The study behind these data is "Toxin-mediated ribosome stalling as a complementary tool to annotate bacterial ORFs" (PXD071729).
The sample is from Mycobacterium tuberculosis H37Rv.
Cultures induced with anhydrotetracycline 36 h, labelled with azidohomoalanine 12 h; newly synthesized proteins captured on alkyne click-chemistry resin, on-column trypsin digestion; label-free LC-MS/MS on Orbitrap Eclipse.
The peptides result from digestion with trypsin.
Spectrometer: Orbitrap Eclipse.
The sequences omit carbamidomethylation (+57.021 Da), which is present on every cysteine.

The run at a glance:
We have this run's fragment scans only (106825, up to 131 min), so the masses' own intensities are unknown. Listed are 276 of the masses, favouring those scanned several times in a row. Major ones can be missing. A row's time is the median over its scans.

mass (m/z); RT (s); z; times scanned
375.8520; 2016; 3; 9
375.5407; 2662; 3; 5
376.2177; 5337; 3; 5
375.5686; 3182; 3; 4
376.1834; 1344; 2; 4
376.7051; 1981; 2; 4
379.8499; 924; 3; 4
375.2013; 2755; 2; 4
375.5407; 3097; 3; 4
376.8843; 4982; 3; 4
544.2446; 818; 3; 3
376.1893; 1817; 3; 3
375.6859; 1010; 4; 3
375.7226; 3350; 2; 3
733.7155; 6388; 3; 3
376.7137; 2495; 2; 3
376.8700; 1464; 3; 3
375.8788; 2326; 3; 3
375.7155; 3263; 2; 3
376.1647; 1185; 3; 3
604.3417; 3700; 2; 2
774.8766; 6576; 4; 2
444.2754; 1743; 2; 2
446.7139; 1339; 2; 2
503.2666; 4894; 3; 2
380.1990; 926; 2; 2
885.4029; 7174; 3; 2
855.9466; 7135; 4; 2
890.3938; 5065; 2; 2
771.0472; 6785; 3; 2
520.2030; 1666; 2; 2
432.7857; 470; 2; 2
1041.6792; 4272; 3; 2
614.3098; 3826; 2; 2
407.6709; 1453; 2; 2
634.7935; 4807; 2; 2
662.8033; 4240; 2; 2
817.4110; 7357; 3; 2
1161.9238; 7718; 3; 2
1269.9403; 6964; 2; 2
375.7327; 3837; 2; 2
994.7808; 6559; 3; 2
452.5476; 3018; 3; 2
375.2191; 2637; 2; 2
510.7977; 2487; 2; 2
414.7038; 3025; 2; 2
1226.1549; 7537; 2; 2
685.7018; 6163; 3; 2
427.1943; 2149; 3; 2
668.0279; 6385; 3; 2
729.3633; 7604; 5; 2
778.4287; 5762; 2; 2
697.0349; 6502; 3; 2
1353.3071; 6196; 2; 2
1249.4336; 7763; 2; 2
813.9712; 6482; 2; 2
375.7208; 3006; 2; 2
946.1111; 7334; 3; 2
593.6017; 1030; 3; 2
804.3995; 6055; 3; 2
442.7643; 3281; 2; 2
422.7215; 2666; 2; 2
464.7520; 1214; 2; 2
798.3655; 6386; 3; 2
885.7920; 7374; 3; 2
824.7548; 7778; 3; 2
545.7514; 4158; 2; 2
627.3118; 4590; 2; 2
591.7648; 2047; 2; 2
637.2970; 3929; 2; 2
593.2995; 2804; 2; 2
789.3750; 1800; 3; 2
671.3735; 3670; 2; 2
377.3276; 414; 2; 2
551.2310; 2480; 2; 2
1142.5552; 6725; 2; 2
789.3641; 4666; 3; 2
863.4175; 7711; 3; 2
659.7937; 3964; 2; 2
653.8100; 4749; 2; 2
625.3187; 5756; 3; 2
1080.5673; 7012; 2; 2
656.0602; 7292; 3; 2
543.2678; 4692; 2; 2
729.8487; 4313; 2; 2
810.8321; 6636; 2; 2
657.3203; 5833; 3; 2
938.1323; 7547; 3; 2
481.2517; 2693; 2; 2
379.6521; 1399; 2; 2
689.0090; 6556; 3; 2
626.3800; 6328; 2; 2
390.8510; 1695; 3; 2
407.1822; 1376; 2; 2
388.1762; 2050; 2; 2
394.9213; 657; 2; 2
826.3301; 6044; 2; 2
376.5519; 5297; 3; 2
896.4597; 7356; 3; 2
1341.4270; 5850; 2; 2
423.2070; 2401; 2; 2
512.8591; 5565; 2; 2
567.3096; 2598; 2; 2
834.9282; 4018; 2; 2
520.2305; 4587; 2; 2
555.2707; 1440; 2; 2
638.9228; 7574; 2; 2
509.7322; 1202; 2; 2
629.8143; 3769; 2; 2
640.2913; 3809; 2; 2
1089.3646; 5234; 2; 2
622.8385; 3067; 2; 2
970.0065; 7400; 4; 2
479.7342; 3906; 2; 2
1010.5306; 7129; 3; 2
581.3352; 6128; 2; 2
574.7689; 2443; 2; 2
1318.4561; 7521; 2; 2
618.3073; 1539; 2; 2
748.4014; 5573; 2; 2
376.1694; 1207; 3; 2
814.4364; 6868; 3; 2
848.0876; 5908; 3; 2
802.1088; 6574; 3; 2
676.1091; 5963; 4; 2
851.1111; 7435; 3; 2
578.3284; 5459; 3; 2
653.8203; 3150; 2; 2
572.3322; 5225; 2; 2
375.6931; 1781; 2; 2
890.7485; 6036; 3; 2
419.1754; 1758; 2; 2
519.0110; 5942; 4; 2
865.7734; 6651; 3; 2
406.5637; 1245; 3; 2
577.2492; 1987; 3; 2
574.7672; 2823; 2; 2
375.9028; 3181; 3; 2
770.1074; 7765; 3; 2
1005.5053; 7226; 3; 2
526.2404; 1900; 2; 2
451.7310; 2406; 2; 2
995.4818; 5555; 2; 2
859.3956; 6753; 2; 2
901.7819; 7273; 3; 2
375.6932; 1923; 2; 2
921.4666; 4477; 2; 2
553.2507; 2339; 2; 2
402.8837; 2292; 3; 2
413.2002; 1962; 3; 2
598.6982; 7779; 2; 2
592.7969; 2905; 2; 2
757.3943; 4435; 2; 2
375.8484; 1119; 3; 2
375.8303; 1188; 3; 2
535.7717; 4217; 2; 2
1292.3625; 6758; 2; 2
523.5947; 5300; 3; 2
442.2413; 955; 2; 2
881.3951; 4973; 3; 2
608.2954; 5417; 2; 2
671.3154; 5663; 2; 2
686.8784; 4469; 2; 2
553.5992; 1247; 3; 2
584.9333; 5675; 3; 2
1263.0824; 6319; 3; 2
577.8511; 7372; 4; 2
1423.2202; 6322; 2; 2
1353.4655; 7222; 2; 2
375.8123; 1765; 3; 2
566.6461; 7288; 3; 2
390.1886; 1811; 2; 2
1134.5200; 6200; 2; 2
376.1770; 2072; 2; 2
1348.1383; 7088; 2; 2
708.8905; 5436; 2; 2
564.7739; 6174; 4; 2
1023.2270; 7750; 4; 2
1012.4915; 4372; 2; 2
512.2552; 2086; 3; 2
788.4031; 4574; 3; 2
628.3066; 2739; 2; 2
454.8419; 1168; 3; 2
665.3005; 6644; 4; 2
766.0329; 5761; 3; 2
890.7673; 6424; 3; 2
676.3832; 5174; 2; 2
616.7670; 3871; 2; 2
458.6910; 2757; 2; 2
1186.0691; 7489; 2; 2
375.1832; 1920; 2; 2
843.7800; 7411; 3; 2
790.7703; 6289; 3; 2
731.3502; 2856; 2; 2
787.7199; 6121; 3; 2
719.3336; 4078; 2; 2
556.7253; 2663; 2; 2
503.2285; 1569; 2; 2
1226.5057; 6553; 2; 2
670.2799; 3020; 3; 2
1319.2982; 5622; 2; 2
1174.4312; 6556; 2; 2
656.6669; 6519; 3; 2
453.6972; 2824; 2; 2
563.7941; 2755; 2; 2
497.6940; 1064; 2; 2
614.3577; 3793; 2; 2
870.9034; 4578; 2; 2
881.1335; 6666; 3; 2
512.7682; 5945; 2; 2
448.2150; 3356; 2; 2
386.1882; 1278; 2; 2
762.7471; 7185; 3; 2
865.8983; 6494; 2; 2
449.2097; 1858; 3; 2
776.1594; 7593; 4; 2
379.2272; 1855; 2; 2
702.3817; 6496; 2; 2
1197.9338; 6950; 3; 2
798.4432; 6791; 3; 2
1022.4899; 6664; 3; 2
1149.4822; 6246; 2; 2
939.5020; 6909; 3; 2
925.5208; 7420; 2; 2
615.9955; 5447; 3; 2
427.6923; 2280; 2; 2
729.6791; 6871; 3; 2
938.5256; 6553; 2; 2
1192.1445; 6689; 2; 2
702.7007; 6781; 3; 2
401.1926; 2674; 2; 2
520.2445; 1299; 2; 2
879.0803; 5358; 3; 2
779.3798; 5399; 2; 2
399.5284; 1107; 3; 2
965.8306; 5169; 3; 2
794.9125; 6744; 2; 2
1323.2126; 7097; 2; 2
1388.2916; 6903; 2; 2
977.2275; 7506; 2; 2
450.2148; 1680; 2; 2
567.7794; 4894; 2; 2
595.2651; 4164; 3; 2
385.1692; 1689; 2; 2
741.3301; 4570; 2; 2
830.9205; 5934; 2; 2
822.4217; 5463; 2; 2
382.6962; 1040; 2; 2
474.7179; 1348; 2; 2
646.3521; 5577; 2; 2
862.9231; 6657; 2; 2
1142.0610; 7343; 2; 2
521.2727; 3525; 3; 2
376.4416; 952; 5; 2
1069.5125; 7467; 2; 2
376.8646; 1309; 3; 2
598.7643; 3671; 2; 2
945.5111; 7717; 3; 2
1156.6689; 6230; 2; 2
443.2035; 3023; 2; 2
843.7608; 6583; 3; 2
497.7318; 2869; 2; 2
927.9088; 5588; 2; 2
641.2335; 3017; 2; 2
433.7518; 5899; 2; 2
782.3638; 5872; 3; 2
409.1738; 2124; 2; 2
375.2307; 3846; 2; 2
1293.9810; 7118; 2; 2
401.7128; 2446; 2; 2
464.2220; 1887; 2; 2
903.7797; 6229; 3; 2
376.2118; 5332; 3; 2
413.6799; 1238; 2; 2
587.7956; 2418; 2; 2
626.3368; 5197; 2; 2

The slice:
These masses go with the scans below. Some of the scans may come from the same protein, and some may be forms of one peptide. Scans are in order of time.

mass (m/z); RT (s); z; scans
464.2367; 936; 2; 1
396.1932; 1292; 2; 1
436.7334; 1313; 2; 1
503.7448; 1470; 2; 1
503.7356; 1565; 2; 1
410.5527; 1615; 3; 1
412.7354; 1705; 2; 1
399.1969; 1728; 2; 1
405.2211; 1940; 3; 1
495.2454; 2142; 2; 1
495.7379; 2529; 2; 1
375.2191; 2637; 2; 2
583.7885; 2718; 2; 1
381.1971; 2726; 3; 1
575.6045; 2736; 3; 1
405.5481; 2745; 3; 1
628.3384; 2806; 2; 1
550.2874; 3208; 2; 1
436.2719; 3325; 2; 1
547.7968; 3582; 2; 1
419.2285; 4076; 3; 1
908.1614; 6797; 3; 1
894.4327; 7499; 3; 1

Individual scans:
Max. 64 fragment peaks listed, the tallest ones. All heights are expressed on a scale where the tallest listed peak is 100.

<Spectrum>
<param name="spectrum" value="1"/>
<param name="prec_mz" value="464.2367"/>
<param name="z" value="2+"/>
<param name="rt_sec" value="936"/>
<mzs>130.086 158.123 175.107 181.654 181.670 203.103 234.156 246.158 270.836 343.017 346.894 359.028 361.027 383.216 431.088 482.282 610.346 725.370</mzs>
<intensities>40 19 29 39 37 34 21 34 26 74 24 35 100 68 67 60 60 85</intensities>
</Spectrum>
Candidates:
  TTDQVHAR [99%]
Annotated peaks: a2 at 175.107, b2 at 203.103, y2 at 246.158, y3 at 383.216, y4 at 482.282, y5 at 610.346, y6 at 725.370

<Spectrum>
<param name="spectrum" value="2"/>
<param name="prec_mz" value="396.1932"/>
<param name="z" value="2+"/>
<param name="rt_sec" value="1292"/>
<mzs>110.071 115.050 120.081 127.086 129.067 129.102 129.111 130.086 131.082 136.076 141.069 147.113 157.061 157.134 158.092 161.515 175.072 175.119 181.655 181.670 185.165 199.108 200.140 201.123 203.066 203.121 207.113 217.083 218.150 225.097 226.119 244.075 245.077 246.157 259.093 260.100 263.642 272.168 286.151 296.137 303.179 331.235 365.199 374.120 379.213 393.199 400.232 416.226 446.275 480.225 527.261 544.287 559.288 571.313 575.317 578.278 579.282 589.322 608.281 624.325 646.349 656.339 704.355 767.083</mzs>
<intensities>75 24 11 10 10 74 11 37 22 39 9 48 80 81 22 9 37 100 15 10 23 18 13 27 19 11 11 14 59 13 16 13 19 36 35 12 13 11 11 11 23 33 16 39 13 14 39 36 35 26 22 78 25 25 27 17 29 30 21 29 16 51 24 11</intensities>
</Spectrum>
Candidates:
  SDEELAK [99%]
Annotated peaks: y1-H2O at 129.102, y1-NH3 at 130.086, y1 at 147.113, a2 at 175.072, y2-H2O at 200.140, y2-NH3 at 201.123, b2 at 203.066, y2 at 218.150, y3 at 331.235, y5-H2O at 571.313, y5 at 589.322, y6 at 704.355

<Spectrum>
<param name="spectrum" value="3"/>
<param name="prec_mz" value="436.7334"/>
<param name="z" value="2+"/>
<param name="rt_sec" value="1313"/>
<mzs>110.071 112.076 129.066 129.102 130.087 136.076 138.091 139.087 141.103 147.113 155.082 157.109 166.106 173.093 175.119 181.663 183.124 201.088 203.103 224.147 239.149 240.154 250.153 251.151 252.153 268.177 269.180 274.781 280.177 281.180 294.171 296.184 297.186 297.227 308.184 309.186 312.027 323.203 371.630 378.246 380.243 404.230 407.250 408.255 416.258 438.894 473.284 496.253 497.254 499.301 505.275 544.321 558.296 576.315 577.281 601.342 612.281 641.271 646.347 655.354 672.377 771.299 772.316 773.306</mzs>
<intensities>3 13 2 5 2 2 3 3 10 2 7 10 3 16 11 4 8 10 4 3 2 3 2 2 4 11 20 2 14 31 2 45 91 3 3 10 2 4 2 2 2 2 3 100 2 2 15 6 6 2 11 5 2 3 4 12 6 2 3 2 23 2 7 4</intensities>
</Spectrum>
Candidates:
  AEAGAGAAVR [99%]
Annotated peaks: y1-H2O at 157.109, a2 at 173.093, y1 at 175.119, b2 at 201.088, y4 at 416.258, y5 at 473.284, y6 at 544.321, y7 at 601.342, y8-NH3 at 655.354, y8 at 672.377

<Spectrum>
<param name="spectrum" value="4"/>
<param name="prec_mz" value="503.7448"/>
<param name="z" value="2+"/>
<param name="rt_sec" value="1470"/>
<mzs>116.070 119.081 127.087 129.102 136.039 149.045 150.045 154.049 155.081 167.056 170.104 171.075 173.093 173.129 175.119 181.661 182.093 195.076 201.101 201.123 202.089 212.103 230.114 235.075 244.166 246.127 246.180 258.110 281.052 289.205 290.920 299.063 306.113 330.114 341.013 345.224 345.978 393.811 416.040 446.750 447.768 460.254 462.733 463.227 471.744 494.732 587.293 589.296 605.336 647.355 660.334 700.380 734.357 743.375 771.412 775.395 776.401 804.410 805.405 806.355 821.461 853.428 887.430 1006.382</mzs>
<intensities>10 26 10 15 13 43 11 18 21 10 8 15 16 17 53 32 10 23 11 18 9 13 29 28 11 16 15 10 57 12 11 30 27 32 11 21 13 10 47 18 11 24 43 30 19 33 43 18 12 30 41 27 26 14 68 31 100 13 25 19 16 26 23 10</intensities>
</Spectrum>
Candidates:
  SM[Oxidation]AINGSGPR with an M+1 precursor [55%]
  other [45%]
Annotated peaks: b2-CH4SO at 171.075, y1 at 175.119, b2 at 235.075, b3 at 306.113, prec-NH3^2 at 494.732, y6 at 587.293, y7 at 700.380, y8 at 771.412

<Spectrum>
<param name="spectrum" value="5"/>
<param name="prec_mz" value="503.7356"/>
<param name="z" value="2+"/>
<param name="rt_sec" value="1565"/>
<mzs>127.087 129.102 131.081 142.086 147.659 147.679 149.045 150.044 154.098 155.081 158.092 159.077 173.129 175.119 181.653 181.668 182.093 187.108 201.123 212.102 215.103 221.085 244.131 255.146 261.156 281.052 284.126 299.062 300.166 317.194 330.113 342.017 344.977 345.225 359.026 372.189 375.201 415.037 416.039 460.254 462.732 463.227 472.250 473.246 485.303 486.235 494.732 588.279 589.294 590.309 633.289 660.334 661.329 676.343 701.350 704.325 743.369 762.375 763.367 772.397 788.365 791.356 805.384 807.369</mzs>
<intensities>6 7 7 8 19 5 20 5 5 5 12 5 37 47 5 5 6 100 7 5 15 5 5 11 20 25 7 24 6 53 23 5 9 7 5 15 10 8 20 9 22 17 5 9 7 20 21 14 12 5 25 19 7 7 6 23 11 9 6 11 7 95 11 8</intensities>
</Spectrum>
Candidates:
  QAM[Oxidation]AEDAVR [90%]
Annotated peaks: y1-NH3 at 158.092, y1 at 175.119, b2-H2O at 182.093, b3-NH3 at 330.113, y3 at 345.225, y4 at 460.254, prec-H2O^2 at 494.732, y5 at 589.294, y6 at 660.334, y7-CH4SO at 743.369, y7 at 807.369

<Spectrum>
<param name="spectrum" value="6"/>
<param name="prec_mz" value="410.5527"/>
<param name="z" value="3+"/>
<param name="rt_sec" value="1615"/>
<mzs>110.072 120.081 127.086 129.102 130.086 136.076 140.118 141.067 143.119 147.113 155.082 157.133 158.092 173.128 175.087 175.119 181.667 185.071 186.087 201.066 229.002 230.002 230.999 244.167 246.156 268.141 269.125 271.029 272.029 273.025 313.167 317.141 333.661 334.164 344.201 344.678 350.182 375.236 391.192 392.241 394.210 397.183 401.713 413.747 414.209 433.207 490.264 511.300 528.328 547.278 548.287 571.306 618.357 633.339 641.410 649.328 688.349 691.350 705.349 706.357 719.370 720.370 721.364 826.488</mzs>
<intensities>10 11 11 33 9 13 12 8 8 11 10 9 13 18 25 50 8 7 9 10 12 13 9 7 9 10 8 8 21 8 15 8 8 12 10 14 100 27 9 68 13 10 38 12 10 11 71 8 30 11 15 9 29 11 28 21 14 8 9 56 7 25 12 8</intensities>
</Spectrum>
Candidates:
  M[Oxidation]ANAGQLQRPK [90%]
Annotated peaks: y1-H2O at 129.102, y1-NH3 at 130.086, y1 at 147.113, b2-CH4SO at 155.082, b2-H2O at 201.066, y2 at 244.167, b3-CH4SO at 269.125, b5-CH4SO at 397.183, y7^2 at 413.747, y4-NH3 at 511.300, y4 at 528.328, y5 at 641.410, y7 at 826.488

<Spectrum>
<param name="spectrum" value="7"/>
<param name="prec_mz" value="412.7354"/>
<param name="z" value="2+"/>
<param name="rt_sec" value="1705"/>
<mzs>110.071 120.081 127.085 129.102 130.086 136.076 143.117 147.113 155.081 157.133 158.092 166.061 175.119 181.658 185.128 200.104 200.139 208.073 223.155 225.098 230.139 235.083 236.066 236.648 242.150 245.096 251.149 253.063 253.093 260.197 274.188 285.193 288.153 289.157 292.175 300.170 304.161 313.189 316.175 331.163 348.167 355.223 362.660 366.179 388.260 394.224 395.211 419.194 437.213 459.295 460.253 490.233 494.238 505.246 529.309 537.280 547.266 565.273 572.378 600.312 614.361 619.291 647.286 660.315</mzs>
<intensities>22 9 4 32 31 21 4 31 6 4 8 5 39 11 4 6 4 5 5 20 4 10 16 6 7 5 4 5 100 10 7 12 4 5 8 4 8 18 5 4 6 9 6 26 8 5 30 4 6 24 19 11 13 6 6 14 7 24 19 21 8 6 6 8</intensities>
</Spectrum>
Candidates:
  DHIAGAIK [99%]
Annotated peaks: H immonium at 110.071, y1-H2O at 129.102, y1-NH3 at 130.086, y1 at 147.113, internal-IA-CO at 157.133, internal-IA at 185.128, internal-AGA at 200.104, internal-HI-CO at 223.155, a2 at 225.098, b2-H2O at 235.083, internal-IAG at 242.150, internal-HI at 251.149, b2 at 253.093, y2 at 260.197, internal-IAGA at 313.189, b3-H2O at 348.167, y7^2 at 355.223, b3 at 366.179, y4 at 388.260, b4 at 437.213, y5 at 459.295, b5 at 494.238, a6 at 537.280, b6-H2O at 547.266, b6 at 565.273, y6 at 572.378

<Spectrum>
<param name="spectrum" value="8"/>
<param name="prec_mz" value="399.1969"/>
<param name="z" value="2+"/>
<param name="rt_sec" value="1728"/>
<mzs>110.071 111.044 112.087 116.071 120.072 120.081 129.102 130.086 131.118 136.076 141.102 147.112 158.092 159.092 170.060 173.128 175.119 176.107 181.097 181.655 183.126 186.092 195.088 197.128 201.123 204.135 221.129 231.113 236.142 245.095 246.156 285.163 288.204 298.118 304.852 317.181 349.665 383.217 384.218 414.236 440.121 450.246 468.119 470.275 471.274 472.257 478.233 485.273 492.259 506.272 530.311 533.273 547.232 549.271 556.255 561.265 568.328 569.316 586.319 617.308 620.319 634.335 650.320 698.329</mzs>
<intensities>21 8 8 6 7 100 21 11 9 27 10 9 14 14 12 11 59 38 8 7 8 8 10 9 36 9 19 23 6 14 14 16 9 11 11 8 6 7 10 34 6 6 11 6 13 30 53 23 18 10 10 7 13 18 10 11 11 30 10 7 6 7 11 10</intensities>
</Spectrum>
Candidates:
  FTAPM[Oxidation]SK [99%]
Annotated peaks: F immonium at 120.081, y1-H2O at 129.102, y1-NH3 at 130.086, y1 at 147.112, a2 at 221.129, b2-H2O at 231.113, y3-CH4SO at 317.181, y4-CH4SO at 414.236, y4 at 478.233, y5-CH4SO at 485.273, y5 at 549.271, y6-CH4SO at 586.319, y6 at 650.320

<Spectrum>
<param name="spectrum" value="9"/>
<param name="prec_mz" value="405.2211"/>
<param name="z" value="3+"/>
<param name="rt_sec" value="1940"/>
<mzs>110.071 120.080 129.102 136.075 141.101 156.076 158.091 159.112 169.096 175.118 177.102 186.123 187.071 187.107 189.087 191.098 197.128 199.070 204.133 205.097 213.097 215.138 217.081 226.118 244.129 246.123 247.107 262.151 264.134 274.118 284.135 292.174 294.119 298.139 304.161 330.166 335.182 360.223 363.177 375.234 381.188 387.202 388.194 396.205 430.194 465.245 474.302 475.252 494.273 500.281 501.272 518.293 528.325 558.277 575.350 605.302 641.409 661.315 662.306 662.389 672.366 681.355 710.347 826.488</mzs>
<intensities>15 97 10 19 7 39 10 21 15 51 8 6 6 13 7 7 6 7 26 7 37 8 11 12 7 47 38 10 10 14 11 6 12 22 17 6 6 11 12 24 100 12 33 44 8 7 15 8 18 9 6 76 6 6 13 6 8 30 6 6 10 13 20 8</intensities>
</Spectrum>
Compared with scan 6, this peptide measures about 15.99 Da lighter. Shared peaks include scan 6's y4, y5 and y7.
Candidates:
  MANAGQLQRPK [75%]
  other [25%]
Annotated peaks: y1-H2O at 129.102, y4 at 528.325, y5 at 641.409, y7 at 826.488

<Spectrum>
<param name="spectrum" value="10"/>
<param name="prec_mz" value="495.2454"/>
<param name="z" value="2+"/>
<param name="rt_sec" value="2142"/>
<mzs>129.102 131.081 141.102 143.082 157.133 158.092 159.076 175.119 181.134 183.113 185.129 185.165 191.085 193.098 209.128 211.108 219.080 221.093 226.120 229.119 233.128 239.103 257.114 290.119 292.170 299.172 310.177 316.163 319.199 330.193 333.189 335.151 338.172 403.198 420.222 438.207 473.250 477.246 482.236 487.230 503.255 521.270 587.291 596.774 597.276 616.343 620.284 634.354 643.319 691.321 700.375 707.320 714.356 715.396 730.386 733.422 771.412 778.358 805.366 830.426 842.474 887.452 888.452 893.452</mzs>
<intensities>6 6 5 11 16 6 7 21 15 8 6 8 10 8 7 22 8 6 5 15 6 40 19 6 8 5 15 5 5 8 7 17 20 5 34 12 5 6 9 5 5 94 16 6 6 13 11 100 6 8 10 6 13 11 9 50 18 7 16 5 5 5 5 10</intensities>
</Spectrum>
Candidates:
  SMAINGSGPR [90%]
Annotated peaks: y1-NH3 at 158.092, y1 at 175.119, a2 at 191.085, b2 at 219.080, b3 at 290.119, b4 at 403.198, y5 at 473.250, y6 at 587.291, y7 at 700.375, y8 at 771.412
Probably co-isolated: TGDGPLEATK, charge 2, m/z 494.75; its peaks: b2 at 159.076, y3 at 319.199, y7 at 715.396, y8 at 830.426, y9 at 887.452

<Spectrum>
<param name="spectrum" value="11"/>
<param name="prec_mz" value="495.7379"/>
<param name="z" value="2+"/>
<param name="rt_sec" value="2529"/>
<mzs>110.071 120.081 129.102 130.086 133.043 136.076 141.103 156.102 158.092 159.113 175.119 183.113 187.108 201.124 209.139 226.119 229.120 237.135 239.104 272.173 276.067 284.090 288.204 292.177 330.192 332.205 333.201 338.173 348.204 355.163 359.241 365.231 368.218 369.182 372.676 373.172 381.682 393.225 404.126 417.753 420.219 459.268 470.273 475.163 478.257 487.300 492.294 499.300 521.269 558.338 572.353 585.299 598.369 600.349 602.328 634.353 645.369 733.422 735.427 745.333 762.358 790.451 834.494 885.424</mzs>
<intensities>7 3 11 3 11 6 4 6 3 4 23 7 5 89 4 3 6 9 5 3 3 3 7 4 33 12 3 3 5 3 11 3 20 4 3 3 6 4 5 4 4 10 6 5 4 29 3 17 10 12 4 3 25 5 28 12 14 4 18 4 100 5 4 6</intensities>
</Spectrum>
Candidates:
  DICDQAIR [99%]
Annotated peaks: C(cam) immonium at 133.043, y1-NH3 at 158.092, y1 at 175.119, a2 at 201.124, b2 at 229.120, internal-CD at 276.067, y2 at 288.204, y3 at 359.241, y6-H2O^2 at 372.676, y6-NH3^2 at 373.172, y6^2 at 381.682, internal-CDQ at 404.126, y4-NH3 at 470.273, internal-CDQA at 475.163, y4 at 487.300, y5-NH3 at 585.299, y5 at 602.328, y6-NH3 at 745.333, y6 at 762.358

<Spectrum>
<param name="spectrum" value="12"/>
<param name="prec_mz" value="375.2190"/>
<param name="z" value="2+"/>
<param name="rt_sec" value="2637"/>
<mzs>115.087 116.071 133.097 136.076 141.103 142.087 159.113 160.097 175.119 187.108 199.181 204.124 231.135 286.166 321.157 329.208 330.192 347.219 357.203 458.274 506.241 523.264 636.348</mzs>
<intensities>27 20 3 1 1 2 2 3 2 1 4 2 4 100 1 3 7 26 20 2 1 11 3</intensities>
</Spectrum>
Candidates:
  LLGAGYR [90%]
Annotated peaks: Y immonium at 136.076, y1 at 175.119, a2 at 199.181, y2-NH3 at 321.157, y5-NH3 at 506.241, y5 at 523.264, y6 at 636.348

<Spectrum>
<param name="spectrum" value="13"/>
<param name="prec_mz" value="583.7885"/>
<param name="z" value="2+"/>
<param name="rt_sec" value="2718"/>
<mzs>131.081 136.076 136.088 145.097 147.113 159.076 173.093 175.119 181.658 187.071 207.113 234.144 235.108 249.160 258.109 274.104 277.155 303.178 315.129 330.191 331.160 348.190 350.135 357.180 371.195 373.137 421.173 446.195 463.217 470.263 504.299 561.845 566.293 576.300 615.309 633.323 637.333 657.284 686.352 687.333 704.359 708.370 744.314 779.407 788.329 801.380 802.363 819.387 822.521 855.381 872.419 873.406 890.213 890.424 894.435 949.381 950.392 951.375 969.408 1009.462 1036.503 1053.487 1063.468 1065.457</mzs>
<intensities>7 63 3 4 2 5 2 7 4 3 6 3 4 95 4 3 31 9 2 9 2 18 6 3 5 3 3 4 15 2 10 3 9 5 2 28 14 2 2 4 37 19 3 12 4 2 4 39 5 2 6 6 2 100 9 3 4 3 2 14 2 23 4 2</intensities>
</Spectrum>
Candidates:
  LYADAGLDNSK [99%]
Annotated peaks: Y immonium at 136.076, y1 at 147.113, internal-AD at 187.071, internal-YA-CO at 207.113, y2 at 234.144, internal-YA at 235.108, a2 at 249.160, internal-ADA at 258.109, b2 at 277.155, internal-ADAG at 315.129, y3-NH3 at 331.160, b3 at 348.190, internal-YAD at 350.135, internal-DAGL at 357.180, internal-YADA at 421.173, y4-NH3 at 446.195, b4 at 463.217, y5 at 576.300, y6-H2O at 615.309, y6 at 633.323, b7-H2O at 686.352, y7-NH3 at 687.333, b7 at 704.359, b8-H2O at 801.380, y8-NH3 at 802.363, b8 at 819.387, y9-H2O at 872.419, y9-NH3 at 873.406, y9 at 890.424, y10 at 1053.487
Probably co-isolated: SADDAAAYVER, charge 2, m/z 584.27; its peaks: b2 at 159.076, y1 at 175.119, b3 at 274.104, y4 at 566.293, y5 at 637.333, y6 at 708.370, y7 at 779.407, y8 at 894.435, y9 at 1009.462

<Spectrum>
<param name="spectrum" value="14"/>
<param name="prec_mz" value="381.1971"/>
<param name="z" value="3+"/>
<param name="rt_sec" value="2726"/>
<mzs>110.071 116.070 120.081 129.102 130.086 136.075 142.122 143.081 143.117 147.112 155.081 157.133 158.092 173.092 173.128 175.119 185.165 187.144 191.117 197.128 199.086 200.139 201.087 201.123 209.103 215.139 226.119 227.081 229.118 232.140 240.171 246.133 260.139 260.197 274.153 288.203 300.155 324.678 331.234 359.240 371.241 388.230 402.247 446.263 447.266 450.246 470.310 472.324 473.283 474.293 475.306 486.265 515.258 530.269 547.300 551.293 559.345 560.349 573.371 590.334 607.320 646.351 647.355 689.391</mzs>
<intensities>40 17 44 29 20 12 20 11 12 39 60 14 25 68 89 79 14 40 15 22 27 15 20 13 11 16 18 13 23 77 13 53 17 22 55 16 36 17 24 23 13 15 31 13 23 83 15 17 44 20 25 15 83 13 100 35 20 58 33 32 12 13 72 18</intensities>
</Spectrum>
Candidates:
  SLAFAHPADGR [90%]
Annotated peaks: H immonium at 110.071, F immonium at 120.081, y1-NH3 at 158.092, a2 at 173.128, y1 at 175.119, b2 at 201.123, y2 at 232.140, y5 at 515.258

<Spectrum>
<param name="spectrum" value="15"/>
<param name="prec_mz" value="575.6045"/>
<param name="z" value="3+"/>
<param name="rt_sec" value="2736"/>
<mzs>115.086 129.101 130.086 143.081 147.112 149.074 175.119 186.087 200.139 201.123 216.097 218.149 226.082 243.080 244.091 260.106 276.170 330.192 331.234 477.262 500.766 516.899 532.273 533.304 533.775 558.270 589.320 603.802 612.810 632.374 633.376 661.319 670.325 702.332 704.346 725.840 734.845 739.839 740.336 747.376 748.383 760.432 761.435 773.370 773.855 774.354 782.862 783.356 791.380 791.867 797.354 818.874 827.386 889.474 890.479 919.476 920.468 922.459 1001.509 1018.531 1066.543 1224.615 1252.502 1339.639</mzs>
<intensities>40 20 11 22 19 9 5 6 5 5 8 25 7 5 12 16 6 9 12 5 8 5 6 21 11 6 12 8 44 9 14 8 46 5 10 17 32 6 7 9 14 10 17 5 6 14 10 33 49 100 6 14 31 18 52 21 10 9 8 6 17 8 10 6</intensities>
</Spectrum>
Relative to scan 2, the neutral mass is about 933.42 Da heavier. Shared peaks include that scan's y1, y2, y3, y5 and y6.
Candidates:
  AANEDGTFKSDEELAK [99%]
Annotated peaks: a2 at 115.086, y1-H2O at 129.101, y1-NH3 at 130.086, b2 at 143.081, y1 at 147.112, internal-AN at 186.087, y2-H2O at 200.139, y2-NH3 at 201.123, internal-NE-CO at 216.097, y2 at 218.149, internal-NE-H2O at 226.082, internal-NE at 244.091, internal-FK at 276.170, y3 at 331.234, y9^2 at 533.775, y5 at 589.320, y11-H2O^2 at 603.802, y11^2 at 612.810, y12-H2O^2 at 661.319, y12^2 at 670.325, y6 at 704.346, y13-H2O^2 at 725.840, y13^2 at 734.845, y7-H2O at 773.370, y7-NH3 at 774.354, y14-H2O^2 at 782.862, y14-NH3^2 at 783.356, y7 at 791.380, y14^2 at 791.867, y15-NH3^2 at 818.874, y15^2 at 827.386, y8 at 919.476, y9 at 1066.543, y11 at 1224.615, y12 at 1339.639
Probably co-isolated: MQEQVSASLR, charge 2, m/z 574.79; its peaks: y1 at 175.119, b2 at 260.106, y5 at 533.304, y6 at 632.374, y7 at 760.432, y8 at 889.474

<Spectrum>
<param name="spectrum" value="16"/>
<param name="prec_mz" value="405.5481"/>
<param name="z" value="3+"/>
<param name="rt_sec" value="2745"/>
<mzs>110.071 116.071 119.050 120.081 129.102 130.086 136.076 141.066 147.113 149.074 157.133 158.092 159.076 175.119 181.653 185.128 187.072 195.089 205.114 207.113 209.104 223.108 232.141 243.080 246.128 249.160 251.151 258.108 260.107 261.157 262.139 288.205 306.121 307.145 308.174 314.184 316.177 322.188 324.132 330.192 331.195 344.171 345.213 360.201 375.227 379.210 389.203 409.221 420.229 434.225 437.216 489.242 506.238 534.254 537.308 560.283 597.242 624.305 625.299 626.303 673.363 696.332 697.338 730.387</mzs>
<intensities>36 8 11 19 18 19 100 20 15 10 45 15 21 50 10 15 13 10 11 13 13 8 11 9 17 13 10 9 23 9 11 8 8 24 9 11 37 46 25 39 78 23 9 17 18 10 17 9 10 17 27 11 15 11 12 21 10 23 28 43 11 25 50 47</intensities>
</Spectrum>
Candidates:
  YALHGIAEQGR [99%]
Annotated peaks: H immonium at 110.071, Y immonium at 136.076, y1-NH3 at 158.092, y1 at 175.119, a2 at 207.113, y2 at 232.141, internal-LHG at 308.174, internal-ALH at 322.188, y3 at 360.201, internal-ALHG at 379.210, y8^2 at 434.225, y4 at 489.242, y5 at 560.283, y6 at 673.363, y7 at 730.387

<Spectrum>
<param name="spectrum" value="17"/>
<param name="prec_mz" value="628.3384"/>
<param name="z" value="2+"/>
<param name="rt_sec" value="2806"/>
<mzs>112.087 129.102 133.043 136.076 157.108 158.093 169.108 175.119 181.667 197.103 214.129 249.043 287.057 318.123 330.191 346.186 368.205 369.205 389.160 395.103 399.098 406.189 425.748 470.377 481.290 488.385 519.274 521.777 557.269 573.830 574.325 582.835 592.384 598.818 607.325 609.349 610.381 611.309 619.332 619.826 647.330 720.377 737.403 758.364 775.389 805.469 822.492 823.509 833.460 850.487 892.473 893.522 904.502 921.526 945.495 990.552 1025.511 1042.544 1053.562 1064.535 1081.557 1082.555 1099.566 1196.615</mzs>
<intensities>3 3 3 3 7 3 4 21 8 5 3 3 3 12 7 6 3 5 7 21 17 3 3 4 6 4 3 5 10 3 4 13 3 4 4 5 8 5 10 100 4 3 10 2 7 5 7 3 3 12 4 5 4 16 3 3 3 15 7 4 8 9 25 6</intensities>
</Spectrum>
Candidates:
  RGPGIQQLACR [99%]
Annotated peaks: R-NH3 immonium at 112.087, C(cam) immonium at 133.043, y1-H2O at 157.108, y1-NH3 at 158.093, y1 at 175.119, b2-NH3 at 197.103, b2 at 214.129, y2-NH3 at 318.123, b4 at 368.205, b7^2 at 369.205, y3-NH3 at 389.160, y3 at 406.189, b8^2 at 425.748, b5 at 481.290, y4 at 519.274, y9^2 at 521.777, b6 at 609.349, prec-H2O^2 at 619.332, prec-NH3^2 at 619.826, y5 at 647.330, b7-NH3 at 720.377, b7 at 737.403, y6-NH3 at 758.364, y6 at 775.389, a8 at 822.492, b8-NH3 at 833.460, b8 at 850.487, b9-NH3 at 904.502, b9 at 921.526, y8 at 945.495, y9-NH3 at 1025.511, y9 at 1042.544, a10 at 1053.562, b10-NH3 at 1064.535, b10 at 1081.557, y10-NH3 at 1082.555, y10 at 1099.566

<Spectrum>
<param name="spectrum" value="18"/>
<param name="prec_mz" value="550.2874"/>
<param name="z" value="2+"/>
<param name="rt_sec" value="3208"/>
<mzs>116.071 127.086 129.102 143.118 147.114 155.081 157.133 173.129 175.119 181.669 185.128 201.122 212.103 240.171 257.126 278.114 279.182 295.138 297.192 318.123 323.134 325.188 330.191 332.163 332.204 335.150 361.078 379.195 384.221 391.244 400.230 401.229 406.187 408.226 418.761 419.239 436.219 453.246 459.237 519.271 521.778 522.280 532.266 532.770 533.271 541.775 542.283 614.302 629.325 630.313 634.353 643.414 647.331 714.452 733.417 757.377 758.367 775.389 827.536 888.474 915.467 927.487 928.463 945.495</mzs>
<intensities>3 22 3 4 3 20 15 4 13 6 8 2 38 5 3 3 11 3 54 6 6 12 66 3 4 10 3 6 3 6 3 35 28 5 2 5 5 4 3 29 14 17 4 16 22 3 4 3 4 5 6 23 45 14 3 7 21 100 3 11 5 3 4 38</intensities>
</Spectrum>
Against scan 17, the neutral mass is about 156.10 Da lighter. Shared peaks include that scan's y1, y3, y4, y5, y6, y8 and y9^2. Moved by the same mass: scan 17's b4 to 212.103 (b3 here), b5 to 325.188 (b4 here), b6 to 453.246 (b5 here).
Candidates:
  GPGIQQLACR [99%]
Annotated peaks: a2 at 127.086, b2 at 155.081, internal-LA-CO at 157.133, y1 at 175.119, internal-LA at 185.128, b3 at 212.103, internal-QQ at 257.126, a4 at 297.192, y2-NH3 at 318.123, b4 at 325.188, y2 at 335.150, y3 at 406.187, b5-NH3 at 436.219, b5 at 453.246, y4 at 519.271, y9^2 at 521.778, y9^2+i at 522.280, prec-NH3^2 at 541.775, y5 at 647.331, y6-NH3 at 758.367, y6 at 775.389, y7 at 888.474, y8-NH3 at 928.463, y8 at 945.495

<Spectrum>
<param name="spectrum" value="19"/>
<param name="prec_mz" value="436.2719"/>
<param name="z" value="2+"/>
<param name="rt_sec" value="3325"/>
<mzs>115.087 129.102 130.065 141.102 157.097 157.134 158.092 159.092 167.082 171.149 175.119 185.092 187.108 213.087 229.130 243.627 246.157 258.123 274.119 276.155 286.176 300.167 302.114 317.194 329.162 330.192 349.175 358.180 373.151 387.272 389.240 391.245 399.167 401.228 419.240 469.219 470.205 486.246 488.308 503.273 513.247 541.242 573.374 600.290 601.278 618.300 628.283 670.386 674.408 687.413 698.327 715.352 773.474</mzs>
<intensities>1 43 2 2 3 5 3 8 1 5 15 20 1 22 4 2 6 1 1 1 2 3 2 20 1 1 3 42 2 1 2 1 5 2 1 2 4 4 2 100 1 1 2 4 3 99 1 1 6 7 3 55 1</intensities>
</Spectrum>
Candidates:
  AINSVVLR [90%]
Annotated peaks: a2 at 157.134, y1-NH3 at 158.092, y1 at 175.119, y3 at 387.272, y5 at 573.374, y6-NH3 at 670.386, y6 at 687.413
Probably co-isolated: GVPDWAAR, charge 2, m/z 436.23; its peaks: b2 at 157.097, y2 at 246.157, y3 at 317.194, y4 at 503.273, y5 at 618.300, y6 at 715.352

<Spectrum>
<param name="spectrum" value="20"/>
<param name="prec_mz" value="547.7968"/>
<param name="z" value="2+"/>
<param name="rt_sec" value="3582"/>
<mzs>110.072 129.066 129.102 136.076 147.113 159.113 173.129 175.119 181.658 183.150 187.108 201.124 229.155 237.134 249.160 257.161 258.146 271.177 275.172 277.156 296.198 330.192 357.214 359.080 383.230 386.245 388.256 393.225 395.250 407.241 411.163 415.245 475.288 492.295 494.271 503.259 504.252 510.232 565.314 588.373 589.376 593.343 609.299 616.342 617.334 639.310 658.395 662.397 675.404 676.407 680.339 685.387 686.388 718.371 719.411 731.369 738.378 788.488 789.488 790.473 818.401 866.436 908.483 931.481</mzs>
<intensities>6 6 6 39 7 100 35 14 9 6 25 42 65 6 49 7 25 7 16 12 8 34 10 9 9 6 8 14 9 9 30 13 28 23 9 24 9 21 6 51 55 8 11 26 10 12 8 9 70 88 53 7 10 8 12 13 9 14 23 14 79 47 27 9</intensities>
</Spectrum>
Candidates:
  SVAVVHSADPI [99%]
Annotated peaks: H immonium at 110.072, a2 at 159.113, b2 at 187.108, y2 at 229.155, b3 at 258.146, b4 at 357.214, internal-AVVH at 407.241, internal-HSAD at 411.163, b6 at 593.343, y6 at 639.310, y7 at 738.378, b9 at 866.436, y9 at 908.483
Probably co-isolated: YLSDLGGVDR, charge 2, m/z 547.78; its peaks: y1 at 175.119, b2 at 277.156, y5 at 503.259, y6 at 616.342, y7 at 731.369, y8 at 818.401, y9 at 931.481

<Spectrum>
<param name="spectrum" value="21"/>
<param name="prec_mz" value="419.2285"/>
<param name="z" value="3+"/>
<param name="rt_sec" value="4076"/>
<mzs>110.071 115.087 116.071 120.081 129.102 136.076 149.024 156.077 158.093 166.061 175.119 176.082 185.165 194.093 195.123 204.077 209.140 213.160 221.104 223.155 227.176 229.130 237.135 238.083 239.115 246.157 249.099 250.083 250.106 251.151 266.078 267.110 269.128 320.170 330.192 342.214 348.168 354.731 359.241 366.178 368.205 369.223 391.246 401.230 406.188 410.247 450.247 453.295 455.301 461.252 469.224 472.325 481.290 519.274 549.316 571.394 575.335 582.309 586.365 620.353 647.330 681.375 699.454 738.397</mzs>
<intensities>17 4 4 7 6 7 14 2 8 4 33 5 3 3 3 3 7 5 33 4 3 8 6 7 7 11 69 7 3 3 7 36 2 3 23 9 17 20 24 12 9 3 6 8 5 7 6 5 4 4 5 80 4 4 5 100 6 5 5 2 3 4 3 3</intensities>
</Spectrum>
Same neutral mass as scan 17, in a different charge state, but 21 min later. Shared peaks include scan 17's b4, b5, y1, y3, y4 and y5.
Candidates:
  RGPGIQQLACR [85%]
  other [15%]
Annotated peaks: y1-NH3 at 158.093, y1 at 175.119, b4 at 368.205, y3 at 406.188, a5 at 453.295, b5 at 481.290, y4 at 519.274, y5 at 647.330
Probably co-isolated: EHVLLAR, charge 2, m/z 419.25; its peaks: y2 at 246.157, b2 at 267.110, y3 at 359.241, b3 at 366.178, y4 at 472.325, y5 at 571.394

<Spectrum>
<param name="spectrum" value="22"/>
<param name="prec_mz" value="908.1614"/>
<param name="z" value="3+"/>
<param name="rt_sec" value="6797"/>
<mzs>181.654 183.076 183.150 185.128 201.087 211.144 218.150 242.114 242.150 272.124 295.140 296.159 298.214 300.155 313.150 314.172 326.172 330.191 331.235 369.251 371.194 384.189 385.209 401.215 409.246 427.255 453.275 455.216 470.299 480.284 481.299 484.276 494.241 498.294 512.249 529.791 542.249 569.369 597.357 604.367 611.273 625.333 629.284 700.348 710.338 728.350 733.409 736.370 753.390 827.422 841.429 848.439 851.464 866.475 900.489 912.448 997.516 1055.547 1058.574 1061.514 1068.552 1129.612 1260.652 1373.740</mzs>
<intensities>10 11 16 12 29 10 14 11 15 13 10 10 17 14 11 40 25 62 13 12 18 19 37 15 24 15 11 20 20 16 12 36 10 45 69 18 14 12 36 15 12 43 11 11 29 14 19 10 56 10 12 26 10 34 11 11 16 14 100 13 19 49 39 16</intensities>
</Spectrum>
Candidates:
  EALLAVPGSAAQIQLMAPLDESSVIAK [99%]
Annotated peaks: b2-H2O at 183.076, b2 at 201.087, y2 at 218.150, internal-PGS at 242.114, b3-H2O at 296.159, internal-ALL at 298.214, internal-PGSA at 313.150, b3 at 314.172, internal-PLD at 326.172, y3 at 331.235, internal-ALLA at 369.251, internal-PGSAA at 384.189, b4-H2O at 409.246, b4 at 427.255, internal-PLDE at 455.216, a5 at 470.299, b5-H2O at 480.284, b5 at 498.294, internal-PGSAAQ at 512.249, y10^2 at 529.791, internal-PLDES at 542.249, a6 at 569.369, b6 at 597.357, y6 at 604.367, y7 at 733.409, y8 at 848.439, y10 at 1058.574, y11 at 1129.612, y12 at 1260.652, y13 at 1373.740

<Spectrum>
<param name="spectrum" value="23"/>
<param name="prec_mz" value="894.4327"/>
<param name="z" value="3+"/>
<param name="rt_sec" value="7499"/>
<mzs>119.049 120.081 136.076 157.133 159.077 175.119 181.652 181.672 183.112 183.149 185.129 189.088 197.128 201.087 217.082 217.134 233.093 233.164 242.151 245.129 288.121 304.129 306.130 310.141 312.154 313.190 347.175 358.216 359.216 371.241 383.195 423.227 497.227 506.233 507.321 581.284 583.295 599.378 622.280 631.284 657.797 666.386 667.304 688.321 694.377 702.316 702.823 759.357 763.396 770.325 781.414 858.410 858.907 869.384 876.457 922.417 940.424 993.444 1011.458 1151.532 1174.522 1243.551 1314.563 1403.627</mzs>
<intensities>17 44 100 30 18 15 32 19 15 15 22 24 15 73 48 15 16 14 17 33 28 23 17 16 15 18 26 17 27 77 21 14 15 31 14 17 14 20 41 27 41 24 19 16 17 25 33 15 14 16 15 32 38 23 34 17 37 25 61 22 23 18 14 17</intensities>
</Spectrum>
Candidates:
  ELM[Oxidation]GAHDVAAYSAALQAFLSAELSEA [90%]
Annotated peaks: F immonium at 120.081, Y immonium at 136.076, internal-AL-CO at 157.133, internal-SA at 159.077, internal-AL at 185.129, internal-SE-CO at 189.088, y2-H2O at 201.087, internal-SE at 217.082, internal-LQ at 242.151, y3-H2O at 288.121, y3 at 306.130, internal-ALQ at 313.190, internal-QAF at 347.175, b4-CH4SO at 383.195, b10-H2O^2 at 497.227, b10^2 at 506.233, b12-H2O^2 at 622.280, b12^2 at 631.284, b13-H2O^2 at 657.797, y7-H2O at 688.321, b14^2 at 702.316, b14^2+i at 702.823, b17^2 at 858.410, b17^2+i at 858.907, b8 at 869.384, b9-H2O at 922.417, b9 at 940.424, b10-H2O at 993.444, b10 at 1011.458, b11 at 1174.522, b12-H2O at 1243.551, b14 at 1403.627

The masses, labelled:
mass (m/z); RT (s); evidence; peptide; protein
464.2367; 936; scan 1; TTDQVHAR; Glyoxalase/Bleomycin resistance protein/Dioxygenase superfamily protein (A0A2I7W6M8)
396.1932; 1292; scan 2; SDEELAK; cysA1
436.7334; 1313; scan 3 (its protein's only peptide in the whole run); AEAGAGAAVR; Cytidine deaminase (O05833) (rests on one peptide)
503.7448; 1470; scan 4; SM[Oxidation]AINGSGPR with an M+1 precursor (uncertain); ansP2, if the peptide is right
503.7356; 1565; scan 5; QAM[Oxidation]AEDAVR; alr
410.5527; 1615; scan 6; M[Oxidation]ANAGQLQRPK; ansP2
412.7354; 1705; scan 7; DHIAGAIK; cysA1
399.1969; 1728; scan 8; FTAPM[Oxidation]SK; ansP2
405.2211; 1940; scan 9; MANAGQLQRPK (uncertain); ansP2, if the peptide is right
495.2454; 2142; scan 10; SMAINGSGPR; ansP2
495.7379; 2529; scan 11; DICDQAIR; mbtN
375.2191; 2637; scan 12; LLGAGYR; apeB
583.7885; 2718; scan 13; LYADAGLDNSK; cysA1
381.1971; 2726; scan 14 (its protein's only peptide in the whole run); SLAFAHPADGR; Rv1540 (rests on one peptide)
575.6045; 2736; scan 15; AANEDGTFKSDEELAK; cysA1
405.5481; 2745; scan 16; YALHGIAEQGR; mbtN
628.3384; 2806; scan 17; RGPGIQQLACR; Glyoxalase/Bleomycin resistance protein/Dioxygenase superfamily protein (A0A2I7W6M8)
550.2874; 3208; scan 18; GPGIQQLACR; Glyoxalase/Bleomycin resistance protein/Dioxygenase superfamily protein (A0A2I7W6M8)
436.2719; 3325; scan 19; AINSVVLR; ansP2
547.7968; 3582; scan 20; SVAVVHSADPI; ansP2
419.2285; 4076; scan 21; RGPGIQQLACR; Glyoxalase/Bleomycin resistance protein/Dioxygenase superfamily protein (A0A2I7W6M8)
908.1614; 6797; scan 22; EALLAVPGSAAQIQLMAPLDESSVIAK; Glyoxalase/Bleomycin resistance protein/Dioxygenase superfamily protein (A0A2I7W6M8)
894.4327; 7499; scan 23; ELM[Oxidation]GAHDVAAYSAALQAFLSAELSEA; apeB

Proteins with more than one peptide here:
- Scans 1, 17, 18, 21 and 22: 4 peptides of Glyoxalase/Bleomycin resistance protein/Dioxygenase superfamily protein (CAB90_01498, A0A2I7W6M8). These scans cover residues 2-9, 58-84 and 89-99 of its 219 residues.
- Scans 2, 7, 13 and 15: 4 peptides of Putative thiosulfate sulfurtransferase (cysA1, P9WHF9). These scans cover residues 37-44 and 201-227 of its 277 residues.
- Scans 6, 8, 10, 19 and 20: 5 peptides of L-asparagine permease 2 (ansP2, P9WQM7). These scans cover residues 248-255, 324-340, 398-408 and 477-487 of its 487 residues. Scans 4 and 9 may belong here too.
- Scans 11 and 16: 2 peptides of Acyl-[acyl-carrier-protein] dehydrogenase MbtN (mbtN, P9WQF9). These scans cover residues 104-111 and 292-302 of its 386 residues.
- Scans 12 and 23: 2 peptides of Probable M18 family aminopeptidase 2 (apeB, P9WHT1). These scans cover residues 29-35 and 408-433 of its 433 residues.